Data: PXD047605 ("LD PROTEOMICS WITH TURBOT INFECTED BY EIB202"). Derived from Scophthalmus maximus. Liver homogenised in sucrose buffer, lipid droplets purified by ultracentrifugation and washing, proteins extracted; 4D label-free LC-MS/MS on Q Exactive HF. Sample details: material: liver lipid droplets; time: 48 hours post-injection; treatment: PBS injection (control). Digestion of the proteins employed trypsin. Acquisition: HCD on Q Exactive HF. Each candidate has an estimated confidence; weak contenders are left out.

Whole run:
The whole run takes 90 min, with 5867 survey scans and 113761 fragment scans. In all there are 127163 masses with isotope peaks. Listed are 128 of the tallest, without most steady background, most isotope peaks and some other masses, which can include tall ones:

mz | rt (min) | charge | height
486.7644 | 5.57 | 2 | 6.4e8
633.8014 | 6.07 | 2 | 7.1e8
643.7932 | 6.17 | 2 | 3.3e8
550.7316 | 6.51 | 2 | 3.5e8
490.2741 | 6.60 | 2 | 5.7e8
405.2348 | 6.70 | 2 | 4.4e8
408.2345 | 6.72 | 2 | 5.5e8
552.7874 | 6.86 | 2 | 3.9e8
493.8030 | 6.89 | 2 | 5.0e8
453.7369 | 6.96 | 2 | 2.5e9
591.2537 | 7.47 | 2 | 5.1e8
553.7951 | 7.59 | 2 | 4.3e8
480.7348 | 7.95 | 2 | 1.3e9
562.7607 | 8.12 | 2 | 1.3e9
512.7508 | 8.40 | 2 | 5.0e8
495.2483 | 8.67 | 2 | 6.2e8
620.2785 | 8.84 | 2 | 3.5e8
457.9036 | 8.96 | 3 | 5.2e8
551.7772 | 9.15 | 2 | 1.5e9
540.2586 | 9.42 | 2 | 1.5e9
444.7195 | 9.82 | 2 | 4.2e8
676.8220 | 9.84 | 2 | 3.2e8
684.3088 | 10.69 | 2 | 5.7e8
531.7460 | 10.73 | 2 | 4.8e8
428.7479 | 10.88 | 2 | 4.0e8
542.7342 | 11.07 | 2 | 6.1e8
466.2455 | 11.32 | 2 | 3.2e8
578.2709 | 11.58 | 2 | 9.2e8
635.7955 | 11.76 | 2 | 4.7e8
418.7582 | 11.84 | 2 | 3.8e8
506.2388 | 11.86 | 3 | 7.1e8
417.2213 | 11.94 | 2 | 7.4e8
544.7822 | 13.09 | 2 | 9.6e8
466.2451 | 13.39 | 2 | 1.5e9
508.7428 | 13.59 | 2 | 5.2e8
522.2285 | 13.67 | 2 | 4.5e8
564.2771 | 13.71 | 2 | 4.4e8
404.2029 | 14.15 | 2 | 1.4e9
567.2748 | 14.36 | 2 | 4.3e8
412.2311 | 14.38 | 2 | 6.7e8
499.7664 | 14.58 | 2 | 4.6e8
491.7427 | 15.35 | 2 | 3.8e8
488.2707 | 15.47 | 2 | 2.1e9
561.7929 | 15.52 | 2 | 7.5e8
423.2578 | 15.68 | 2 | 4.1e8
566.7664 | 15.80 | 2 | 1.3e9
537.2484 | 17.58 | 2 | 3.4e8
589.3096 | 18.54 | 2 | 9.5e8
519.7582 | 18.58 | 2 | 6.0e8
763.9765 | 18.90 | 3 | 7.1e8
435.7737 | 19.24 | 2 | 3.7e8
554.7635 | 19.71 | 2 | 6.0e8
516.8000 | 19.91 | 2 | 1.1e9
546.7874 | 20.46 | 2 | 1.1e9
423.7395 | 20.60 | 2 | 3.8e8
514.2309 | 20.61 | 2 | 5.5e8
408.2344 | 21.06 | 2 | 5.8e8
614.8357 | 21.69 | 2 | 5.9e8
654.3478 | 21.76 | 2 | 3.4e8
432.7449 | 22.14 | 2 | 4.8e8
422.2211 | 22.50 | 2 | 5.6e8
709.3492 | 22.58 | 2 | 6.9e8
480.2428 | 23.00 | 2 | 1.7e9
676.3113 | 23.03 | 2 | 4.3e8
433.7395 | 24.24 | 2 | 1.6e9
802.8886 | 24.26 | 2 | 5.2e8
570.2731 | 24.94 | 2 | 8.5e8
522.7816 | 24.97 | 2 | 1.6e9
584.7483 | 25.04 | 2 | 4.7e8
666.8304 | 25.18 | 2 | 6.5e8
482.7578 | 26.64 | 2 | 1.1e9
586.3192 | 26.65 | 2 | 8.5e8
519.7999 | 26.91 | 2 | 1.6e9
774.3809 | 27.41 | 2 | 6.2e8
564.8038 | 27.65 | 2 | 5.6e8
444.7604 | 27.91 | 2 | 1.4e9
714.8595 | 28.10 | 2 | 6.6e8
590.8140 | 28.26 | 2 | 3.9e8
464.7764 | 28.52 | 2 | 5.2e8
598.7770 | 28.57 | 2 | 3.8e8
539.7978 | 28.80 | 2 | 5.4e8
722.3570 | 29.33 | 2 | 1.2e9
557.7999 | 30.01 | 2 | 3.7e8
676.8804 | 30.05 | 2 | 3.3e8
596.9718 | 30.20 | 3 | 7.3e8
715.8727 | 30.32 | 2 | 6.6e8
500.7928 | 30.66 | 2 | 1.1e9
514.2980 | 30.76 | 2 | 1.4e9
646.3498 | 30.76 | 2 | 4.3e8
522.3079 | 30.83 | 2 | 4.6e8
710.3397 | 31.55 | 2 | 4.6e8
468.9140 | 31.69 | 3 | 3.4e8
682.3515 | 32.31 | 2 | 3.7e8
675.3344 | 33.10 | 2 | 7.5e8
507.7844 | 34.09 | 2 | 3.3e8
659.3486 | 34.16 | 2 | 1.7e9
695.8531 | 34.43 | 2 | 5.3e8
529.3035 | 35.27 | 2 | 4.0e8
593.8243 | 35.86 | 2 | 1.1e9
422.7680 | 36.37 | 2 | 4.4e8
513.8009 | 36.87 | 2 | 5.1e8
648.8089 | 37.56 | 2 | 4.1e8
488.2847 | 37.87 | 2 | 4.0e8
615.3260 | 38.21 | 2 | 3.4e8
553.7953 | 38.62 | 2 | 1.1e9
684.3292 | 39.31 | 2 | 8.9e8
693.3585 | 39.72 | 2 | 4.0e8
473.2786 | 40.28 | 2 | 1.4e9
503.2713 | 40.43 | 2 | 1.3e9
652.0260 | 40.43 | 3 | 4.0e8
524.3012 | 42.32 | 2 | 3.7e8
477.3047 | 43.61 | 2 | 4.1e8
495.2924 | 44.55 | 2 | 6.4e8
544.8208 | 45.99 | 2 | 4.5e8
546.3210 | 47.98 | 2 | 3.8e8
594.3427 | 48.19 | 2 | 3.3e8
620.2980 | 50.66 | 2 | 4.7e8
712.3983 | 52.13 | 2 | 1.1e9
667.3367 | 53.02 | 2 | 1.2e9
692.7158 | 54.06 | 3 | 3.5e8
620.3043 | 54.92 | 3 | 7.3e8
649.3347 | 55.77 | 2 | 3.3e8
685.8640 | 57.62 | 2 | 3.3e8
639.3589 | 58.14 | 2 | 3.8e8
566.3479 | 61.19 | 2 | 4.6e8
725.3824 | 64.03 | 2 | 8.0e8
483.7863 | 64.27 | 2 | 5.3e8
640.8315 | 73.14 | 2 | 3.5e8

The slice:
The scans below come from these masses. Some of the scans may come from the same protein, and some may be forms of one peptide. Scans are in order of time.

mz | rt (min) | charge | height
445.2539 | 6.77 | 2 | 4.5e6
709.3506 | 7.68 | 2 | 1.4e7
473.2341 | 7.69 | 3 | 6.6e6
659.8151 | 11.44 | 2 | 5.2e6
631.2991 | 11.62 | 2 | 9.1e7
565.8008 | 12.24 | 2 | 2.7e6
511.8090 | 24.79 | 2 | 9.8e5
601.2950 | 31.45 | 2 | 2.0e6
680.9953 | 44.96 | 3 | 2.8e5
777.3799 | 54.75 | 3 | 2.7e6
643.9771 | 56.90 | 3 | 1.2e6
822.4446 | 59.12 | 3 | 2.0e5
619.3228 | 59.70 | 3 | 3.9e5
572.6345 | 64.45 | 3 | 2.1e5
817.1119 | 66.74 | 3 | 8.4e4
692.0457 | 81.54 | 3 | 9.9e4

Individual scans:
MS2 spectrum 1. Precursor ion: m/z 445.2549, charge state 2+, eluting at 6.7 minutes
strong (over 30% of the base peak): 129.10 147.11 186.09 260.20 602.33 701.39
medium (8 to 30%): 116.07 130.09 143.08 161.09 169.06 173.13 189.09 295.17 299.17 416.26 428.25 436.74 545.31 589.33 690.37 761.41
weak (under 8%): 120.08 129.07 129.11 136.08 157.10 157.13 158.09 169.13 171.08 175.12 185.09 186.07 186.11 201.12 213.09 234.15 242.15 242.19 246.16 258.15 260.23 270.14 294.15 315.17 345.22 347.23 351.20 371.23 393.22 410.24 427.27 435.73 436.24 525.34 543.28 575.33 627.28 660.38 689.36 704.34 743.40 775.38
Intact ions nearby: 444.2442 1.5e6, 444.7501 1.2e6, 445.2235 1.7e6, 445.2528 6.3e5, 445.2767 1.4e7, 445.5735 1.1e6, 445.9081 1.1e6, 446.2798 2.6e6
Plausible peptides:
- KADIDLSK, probability 99%
Protein: Small ribosomal subunit protein uS13 (F2P81_022925, A0A6A4RQ69)
Labelled peaks:
129.10 → y1-H2O+
130.09 → y1-NH3+
147.11 → y1+
234.15 → y2+
315.17 → b3+
347.23 → y3+
410.24 → b4-H2O+
428.25 → b4+
436.74 → precursor-NH3++
543.28 → b5+
690.37 → y6+
743.40 → b7+
761.41 → y7+
Apparently also in the isolation window: STVGEAVAR (2+, m/z 445.24): y1+ 175.12, b2+ 189.09, y2+ 246.16, y3+ 345.22, y4+ 416.26, y5+ 545.31, y6+ 602.33, y7+ 701.39

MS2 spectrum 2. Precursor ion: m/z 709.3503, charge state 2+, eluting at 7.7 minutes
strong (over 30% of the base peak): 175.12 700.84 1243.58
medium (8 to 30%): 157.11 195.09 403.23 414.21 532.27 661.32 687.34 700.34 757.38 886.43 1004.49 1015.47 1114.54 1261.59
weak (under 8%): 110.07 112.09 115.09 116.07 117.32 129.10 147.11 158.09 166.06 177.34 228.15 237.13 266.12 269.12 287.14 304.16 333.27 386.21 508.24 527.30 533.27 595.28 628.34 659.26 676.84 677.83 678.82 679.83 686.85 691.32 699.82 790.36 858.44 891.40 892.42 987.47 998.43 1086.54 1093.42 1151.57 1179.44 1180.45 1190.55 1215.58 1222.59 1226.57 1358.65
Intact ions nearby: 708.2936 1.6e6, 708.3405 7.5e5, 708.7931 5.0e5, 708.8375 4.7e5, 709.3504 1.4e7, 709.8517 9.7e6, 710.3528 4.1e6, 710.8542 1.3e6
Plausible peptides:
- RAGELTEEEVER, probability 99%
Protein: Small ribosomal subunit protein uS13 (F2P81_022925, A0A6A4RQ69)
Labelled peaks:
112.09 → imm. R-NH3
157.11 → y1-H2O+
158.09 → y1-NH3+
175.12 → y1+
228.15 → b2+
287.14 → y2-NH3+
304.16 → y2+
386.21 → y3-NH3+
403.23 → y3+
414.21 → b4+
508.24 → b9++
527.30 → b5+
532.27 → y4+
628.34 → b6+
661.32 → y5+
700.34 → precursor-H2O++
700.84 → precursor-NH3++
757.38 → b7+
790.36 → y6+
886.43 → b8+
891.40 → y7+
987.47 → y8-NH3+
998.43 → b9-NH3+
1004.49 → y8+
1015.47 → b9+
1086.54 → a10+
1114.54 → b10+
1190.55 → y10+
1215.58 → a11+
1243.58 → b11+
1261.59 → y11+

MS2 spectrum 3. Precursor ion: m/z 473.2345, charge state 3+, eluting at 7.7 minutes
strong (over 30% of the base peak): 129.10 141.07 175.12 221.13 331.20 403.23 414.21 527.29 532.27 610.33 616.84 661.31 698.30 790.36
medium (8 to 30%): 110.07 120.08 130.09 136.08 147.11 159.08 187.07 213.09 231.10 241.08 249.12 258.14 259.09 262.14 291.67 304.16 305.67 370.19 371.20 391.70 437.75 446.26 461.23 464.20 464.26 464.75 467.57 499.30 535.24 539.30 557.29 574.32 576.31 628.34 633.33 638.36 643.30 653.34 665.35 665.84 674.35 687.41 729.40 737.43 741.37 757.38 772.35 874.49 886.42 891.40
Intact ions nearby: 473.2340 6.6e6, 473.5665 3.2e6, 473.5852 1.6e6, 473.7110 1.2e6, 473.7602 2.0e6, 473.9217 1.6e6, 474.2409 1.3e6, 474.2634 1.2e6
The same neutral mass as scan 2, in a different charge state and at about the same time. The peaks in common include that scan's b8+, y1+, y2+, y3+, y4+, y5+, y6+ and y7+.
Plausible peptides:
- RAGELTEEEVER, probability 99%
Protein: Small ribosomal subunit protein uS13 (F2P81_022925, A0A6A4RQ69)
Labelled peaks:
175.12 → y1+
304.16 → y2+
305.67 → b6-H2O++
370.19 → b7-H2O++
403.23 → y3+
414.21 → b4+
499.30 → a5+
527.29 → b5+
532.27 → y4+
610.33 → b6-H2O+
628.34 → b6+
643.30 → y5-H2O+
661.31 → y5+
757.38 → b7+
772.35 → y6-H2O+
790.36 → y6+
886.42 → b8+
891.40 → y7+

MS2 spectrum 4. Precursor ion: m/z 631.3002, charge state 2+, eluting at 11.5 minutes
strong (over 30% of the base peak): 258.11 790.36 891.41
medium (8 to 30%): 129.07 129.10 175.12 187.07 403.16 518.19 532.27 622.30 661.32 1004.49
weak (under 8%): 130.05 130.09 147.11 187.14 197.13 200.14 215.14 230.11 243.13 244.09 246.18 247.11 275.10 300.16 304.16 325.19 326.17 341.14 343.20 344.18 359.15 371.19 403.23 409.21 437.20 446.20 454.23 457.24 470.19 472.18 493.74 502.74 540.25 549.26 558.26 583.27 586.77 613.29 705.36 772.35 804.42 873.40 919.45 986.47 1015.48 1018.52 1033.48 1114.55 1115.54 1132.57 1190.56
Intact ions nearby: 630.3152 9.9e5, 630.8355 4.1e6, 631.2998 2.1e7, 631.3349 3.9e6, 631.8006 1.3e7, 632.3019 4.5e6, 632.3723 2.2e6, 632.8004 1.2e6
Against scan 3, the neutral mass is about 156.10 Da lighter. Shared peaks include scan 3's y1+, y2+, y3+, y4+, y5+, y6+ and y7+. Shifted by that mass: that scan's b4+ to 258.11 (b3+ here), b5+ to 371.19 (b4+ here).
Plausible peptides:
- AGELTEEEVER, probability 99%
Protein: Small ribosomal subunit protein uS13 (F2P81_022925, A0A6A4RQ69)
Labelled peaks:
129.07 → b2+
175.12 → y1+
187.07 → internal-GE
187.14 → internal-LT-CO
197.13 → internal-LT-H2O
215.14 → internal-LT
230.11 → a3+
243.13 → internal-EL
258.11 → b3+
300.16 → internal-GEL
304.16 → y2+
326.17 → internal-ELT-H2O
343.20 → a4+
344.18 → internal-ELT
371.19 → b4+
403.23 → y3+
437.20 → y7-H2O++
446.20 → y7++
454.23 → b5-H2O+
493.74 → y8-H2O++
532.27 → y4+
558.26 → y9-H2O++
583.27 → b6-H2O+
586.77 → y10-H2O++
661.32 → y5+
772.35 → y6-H2O+
790.36 → y6+
873.40 → y7-H2O+
891.41 → y7+
986.47 → y8-H2O+
1004.49 → y8+
1190.56 → y10+
Apparently also in the isolation window: KNVDVMQEAVK (2+, m/z 630.84): y1+ 147.11, y2+ 246.18, y6+ 705.36, y8+ 919.45, b9+ 1015.48, y9+ 1018.52, y10+ 1132.57

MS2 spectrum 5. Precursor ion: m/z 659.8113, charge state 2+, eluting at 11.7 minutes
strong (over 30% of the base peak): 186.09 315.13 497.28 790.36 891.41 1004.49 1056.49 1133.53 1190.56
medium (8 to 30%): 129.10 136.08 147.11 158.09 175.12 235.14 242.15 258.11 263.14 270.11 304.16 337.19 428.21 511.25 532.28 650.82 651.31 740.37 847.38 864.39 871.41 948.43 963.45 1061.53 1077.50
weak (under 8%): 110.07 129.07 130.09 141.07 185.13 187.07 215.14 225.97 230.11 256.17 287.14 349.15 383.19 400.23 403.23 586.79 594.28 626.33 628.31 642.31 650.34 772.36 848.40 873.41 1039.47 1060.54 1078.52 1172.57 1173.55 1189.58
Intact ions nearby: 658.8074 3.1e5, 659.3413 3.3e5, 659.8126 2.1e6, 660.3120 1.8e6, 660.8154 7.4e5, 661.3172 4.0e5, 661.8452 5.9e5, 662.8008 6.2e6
Relative to scan 4, the neutral mass is about 57.02 Da heavier. The peaks in common include scan 4's y1+, y2+, y3+, y4+, y6+, y7+, y8+ and y10+. Shifted by that mass: scan 4's b2+ to 186.09, b3+ to 315.13, b4+ to 428.21.
Plausible peptides:
- (+57.02)-AGELTEEEVER, probability 90%
Protein: Small ribosomal subunit protein uS13 (F2P81_022925, A0A6A4RQ69)
Labelled peaks:
129.07 → b1+
158.09 → a2+
175.12 → y1+
186.09 → b2+
187.07 → internal-GE
215.14 → internal-LT
287.14 → a3+
304.16 → y2+
315.13 → b3+
403.23 → y3+
428.21 → b4+
511.25 → b5-H2O+
532.28 → y4+
772.36 → y6-H2O+
790.36 → y6+
873.41 → y7-H2O+
891.41 → y7+
1004.49 → y8+
1133.53 → y9+
1190.56 → y10+

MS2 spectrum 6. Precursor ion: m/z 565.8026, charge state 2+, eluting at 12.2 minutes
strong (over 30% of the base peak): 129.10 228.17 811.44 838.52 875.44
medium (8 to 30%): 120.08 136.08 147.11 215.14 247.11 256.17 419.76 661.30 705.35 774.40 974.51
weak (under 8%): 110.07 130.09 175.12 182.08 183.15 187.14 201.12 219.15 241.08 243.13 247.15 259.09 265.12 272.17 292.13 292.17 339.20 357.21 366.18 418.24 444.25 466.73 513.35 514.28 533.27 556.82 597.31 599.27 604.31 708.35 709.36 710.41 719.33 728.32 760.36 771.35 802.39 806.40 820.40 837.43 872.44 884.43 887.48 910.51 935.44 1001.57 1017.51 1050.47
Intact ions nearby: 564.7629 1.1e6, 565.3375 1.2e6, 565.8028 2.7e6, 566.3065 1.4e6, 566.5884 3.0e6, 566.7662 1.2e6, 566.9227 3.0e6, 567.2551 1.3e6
Plausible peptides:
- (+57.02)-VVTIM(+15.99)QNPR, probability 85%
Protein: Small ribosomal subunit protein uS13 (F2P81_022925, A0A6A4RQ69)
Labelled peaks:
129.10 → a1+
175.12 → y1+
187.14 → internal-TI-CO
201.12 → internal-VT
215.14 → internal-TI
228.17 → a2+
256.17 → b2+
272.17 → y2+
339.20 → b3-H2O+
357.21 → b3+
514.28 → y4+
597.31 → y5-CH4SO+
774.40 → y6+
811.44 → y7-CH4SO+
875.44 → y7+
974.51 → y8+

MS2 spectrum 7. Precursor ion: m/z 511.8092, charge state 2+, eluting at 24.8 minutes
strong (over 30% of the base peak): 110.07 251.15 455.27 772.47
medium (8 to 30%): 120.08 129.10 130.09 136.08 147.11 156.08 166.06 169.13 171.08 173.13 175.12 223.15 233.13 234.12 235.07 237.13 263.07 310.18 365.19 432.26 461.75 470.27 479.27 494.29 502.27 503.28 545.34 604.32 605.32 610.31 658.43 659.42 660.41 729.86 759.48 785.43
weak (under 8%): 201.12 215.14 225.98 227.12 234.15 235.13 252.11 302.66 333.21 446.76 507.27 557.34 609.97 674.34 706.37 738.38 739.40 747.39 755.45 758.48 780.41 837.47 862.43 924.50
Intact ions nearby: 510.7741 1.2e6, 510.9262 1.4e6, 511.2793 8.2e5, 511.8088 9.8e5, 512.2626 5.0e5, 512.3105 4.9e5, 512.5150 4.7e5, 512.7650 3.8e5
Plausible peptides:
- LHNLLGLSR, probability 99%
Protein: G domain-containing protein (LOC118302793, A0A8D3AZG8)
Labelled peaks:
110.07 → imm. H
173.13 → internal-LS-CO
175.12 → y1+
201.12 → internal-LS
223.15 → a2+
251.15 → b2+
252.11 → internal-HN
365.19 → b3+
432.26 → y4+
446.76 → y8-NH3++
455.27 → y8++
545.34 → y5+
658.43 → y6+
755.45 → y7-NH3+
772.47 → y7+

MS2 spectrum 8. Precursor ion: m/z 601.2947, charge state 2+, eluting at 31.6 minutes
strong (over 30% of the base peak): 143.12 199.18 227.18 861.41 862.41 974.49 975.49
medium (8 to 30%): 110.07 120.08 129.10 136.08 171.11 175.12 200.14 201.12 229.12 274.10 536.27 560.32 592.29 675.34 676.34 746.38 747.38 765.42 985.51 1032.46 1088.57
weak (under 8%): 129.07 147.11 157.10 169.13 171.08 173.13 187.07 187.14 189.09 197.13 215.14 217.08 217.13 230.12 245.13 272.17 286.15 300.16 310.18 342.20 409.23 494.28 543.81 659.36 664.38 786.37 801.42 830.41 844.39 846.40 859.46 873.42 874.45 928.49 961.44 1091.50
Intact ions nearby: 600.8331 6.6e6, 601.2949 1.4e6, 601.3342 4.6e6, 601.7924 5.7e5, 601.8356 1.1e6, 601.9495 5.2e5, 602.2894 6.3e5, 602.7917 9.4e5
Plausible peptides:
- TDGYTFQLTR, probability 90%
Protein: Tyrosine-protein kinase (F2P81_015934, A0A6A4SFW6)
Labelled peaks:
120.08 → imm. F
136.08 → imm. Y
175.12 → y1+
189.09 → a2+
217.08 → b2+
274.10 → b3+
592.29 → precursor-H2O++
664.38 → y5+
765.42 → y6+
928.49 → y7+
985.51 → y8+
Apparently also in the isolation window: ILIDADSGLQR (2+, m/z 600.83): b2+ 227.18, y6+ 675.34, y7+ 746.38, y8+ 861.41, y9+ 974.49

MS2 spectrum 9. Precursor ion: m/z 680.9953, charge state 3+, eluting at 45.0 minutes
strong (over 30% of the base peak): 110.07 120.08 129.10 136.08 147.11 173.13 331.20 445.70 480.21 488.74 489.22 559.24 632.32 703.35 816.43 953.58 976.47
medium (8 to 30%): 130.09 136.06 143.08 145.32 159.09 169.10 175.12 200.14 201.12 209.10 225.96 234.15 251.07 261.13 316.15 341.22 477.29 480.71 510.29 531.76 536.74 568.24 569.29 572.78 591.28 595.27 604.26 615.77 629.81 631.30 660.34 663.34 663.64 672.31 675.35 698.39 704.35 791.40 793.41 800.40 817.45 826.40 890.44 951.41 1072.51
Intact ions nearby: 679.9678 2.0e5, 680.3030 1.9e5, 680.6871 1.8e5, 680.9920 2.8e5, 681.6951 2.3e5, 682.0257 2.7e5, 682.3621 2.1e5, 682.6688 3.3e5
Plausible peptides: unassigned

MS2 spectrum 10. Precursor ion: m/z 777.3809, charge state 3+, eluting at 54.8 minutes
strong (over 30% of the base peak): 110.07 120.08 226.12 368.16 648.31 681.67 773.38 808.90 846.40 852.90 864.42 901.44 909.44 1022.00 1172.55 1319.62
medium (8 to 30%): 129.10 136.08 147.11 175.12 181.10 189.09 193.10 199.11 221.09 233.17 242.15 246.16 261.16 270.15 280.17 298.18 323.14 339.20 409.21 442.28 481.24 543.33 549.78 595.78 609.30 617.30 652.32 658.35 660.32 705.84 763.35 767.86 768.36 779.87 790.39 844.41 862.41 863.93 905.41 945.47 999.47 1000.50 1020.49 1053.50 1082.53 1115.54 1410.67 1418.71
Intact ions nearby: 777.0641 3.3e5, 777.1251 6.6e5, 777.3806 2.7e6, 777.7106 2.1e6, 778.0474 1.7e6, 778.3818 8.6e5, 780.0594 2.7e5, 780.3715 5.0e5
Plausible peptides: none found

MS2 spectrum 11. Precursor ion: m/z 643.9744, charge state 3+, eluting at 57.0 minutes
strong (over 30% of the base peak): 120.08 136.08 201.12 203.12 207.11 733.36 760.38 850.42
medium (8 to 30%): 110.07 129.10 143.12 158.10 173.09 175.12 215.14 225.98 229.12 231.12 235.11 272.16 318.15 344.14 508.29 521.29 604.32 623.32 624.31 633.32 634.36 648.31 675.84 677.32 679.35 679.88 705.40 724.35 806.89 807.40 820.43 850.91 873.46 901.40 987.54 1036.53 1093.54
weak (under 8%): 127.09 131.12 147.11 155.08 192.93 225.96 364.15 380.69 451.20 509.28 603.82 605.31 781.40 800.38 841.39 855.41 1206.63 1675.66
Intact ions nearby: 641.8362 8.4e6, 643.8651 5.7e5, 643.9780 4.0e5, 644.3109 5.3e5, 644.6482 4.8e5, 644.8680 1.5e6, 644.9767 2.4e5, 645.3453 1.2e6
Plausible peptides: unknown

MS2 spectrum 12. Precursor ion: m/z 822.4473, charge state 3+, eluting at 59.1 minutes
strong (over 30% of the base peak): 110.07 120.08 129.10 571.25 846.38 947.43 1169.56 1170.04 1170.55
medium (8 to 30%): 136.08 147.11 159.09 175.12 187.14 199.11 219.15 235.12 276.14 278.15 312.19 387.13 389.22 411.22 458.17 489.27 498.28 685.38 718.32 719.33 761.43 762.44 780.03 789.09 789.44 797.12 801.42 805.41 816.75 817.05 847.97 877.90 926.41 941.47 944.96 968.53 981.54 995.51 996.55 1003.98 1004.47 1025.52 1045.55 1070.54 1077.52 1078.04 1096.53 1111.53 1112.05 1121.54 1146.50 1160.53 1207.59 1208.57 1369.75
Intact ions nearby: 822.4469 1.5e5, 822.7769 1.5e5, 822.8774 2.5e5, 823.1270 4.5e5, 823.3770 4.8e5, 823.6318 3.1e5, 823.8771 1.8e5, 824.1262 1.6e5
Plausible peptides:
- TPLAM(+15.99)ELGPVAPYKPFQVVTYK, probability 90%
Protein: RNA helicase (SMAX5B_005168, A0A2U9BEU7)
Labelled peaks:
120.08 → imm. F
129.10 → y1-H2O+
136.08 → imm. Y
147.11 → y1+
199.11 → b2+
312.19 → b3+
389.22 → internal-PYK
411.22 → y3+
685.38 → y11++
761.43 → y13-H2O++
968.53 → y17++
981.54 → y8+
1369.75 → y11+

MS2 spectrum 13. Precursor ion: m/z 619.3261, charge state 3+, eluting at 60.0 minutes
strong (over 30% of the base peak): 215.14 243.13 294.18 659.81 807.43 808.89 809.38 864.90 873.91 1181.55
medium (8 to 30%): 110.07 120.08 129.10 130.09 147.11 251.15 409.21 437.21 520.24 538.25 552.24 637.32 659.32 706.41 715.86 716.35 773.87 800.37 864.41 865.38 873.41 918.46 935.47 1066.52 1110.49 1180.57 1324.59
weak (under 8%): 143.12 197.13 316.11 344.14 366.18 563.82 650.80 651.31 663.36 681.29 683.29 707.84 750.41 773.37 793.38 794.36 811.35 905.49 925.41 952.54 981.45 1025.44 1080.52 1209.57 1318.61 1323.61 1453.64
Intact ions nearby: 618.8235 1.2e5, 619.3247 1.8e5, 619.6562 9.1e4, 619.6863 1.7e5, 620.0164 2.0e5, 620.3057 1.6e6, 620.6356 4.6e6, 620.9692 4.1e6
Plausible peptides: unassigned
Part of the spectrum fits: LEADLHNMQGLVEDFK (3+, m/z 620.30): y1+ 147.11, b2+ 243.13, y2+ 294.18, y3+ 409.21, y4+ 538.25, y5+ 637.32, y6+ 750.41, b7+ 793.38, y7+ 807.43, y9+ 1066.52, y10+ 1180.57

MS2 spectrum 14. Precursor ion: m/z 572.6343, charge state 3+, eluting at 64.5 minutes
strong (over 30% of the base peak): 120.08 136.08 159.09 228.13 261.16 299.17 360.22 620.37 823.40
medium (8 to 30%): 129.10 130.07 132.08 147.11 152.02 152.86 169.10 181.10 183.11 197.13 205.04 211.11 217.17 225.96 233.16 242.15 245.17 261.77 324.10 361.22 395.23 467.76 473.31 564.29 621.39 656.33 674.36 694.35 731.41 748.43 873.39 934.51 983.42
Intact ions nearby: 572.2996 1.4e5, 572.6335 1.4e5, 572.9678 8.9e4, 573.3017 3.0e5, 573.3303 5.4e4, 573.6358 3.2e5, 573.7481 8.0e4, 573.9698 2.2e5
Plausible peptides: none found

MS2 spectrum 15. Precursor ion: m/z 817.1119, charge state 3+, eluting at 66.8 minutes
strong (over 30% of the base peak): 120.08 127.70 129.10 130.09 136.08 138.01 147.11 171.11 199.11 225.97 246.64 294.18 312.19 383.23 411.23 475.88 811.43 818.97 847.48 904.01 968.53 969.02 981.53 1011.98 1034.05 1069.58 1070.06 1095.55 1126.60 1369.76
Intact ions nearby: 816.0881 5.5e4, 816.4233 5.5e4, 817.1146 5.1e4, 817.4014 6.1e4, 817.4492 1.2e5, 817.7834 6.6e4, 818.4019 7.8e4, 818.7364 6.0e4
Compared with scan 12, this peptide measures about 16.01 Da lighter. The peaks in common include that scan's b2+, b3+, y1+, y3+, y8+, y11+ and y17++.
Plausible peptides:
- TPLAMELGPVAPYKPFQVVTYK, probability 99%
Protein: RNA helicase (SMAX5B_005168, A0A2U9BEU7)
Labelled peaks:
120.08 → imm. F
129.10 → y1-H2O+
130.09 → y1-NH3+
136.08 → imm. Y
147.11 → y1+
171.11 → a2+
199.11 → b2+
294.18 → b3-H2O+
312.19 → b3+
383.23 → b4+
411.23 → y3+
811.43 → precursor-NH3+++
818.97 → y14++
847.48 → y15++
904.01 → y16++
968.53 → y17++
981.53 → y8+
1034.05 → y18++
1069.58 → y19++
1369.76 → y11+

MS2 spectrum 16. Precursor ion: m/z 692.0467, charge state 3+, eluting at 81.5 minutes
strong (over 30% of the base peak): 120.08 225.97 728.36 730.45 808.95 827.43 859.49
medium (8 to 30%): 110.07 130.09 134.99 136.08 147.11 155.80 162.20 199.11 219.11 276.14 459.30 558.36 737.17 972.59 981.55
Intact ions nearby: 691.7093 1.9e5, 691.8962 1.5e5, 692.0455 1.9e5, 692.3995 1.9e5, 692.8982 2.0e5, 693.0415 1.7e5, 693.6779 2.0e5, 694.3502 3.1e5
Plausible peptides: no peptide assigned

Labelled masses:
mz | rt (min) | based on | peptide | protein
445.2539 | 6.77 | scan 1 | KADIDLSK | Small ribosomal subunit protein uS13 (A0A6A4RQ69)
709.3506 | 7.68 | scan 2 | RAGELTEEEVER | Small ribosomal subunit protein uS13 (A0A6A4RQ69)
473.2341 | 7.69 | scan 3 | RAGELTEEEVER | Small ribosomal subunit protein uS13 (A0A6A4RQ69)
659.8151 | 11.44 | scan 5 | (+57.02)-AGELTEEEVER | Small ribosomal subunit protein uS13 (A0A6A4RQ69)
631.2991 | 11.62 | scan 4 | AGELTEEEVER | Small ribosomal subunit protein uS13 (A0A6A4RQ69)
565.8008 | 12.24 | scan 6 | (+57.02)-VVTIM(+15.99)QNPR | Small ribosomal subunit protein uS13 (A0A6A4RQ69)
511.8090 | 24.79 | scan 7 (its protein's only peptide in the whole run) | LHNLLGLSR | G domain-containing protein (A0A8D3AZG8) (rests on one peptide)
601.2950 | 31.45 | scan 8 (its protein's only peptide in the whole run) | TDGYTFQLTR | Tyrosine-protein kinase (A0A6A4SFW6) (rests on one peptide)
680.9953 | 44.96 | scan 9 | unknown | -
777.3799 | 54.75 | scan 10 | unknown | -
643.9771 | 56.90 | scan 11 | unknown | -
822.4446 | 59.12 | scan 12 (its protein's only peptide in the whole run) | TPLAM(+15.99)ELGPVAPYKPFQVVTYK | RNA helicase (A0A2U9BEU7) (rests on one peptide)
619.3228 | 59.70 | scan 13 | unknown | -
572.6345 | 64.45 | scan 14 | unknown | -
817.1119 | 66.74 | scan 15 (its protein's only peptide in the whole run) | TPLAMELGPVAPYKPFQVVTYK | RNA helicase (A0A2U9BEU7) (rests on one peptide)
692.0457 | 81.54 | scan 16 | unknown | -

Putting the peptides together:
- Scans 1, 2, 3, 4, 5 and 6: 4 peptides of Small ribosomal subunit protein uS13 (F2P81_022925, A0A6A4RQ69). These scans cover residues 85-113 of its 190 residues.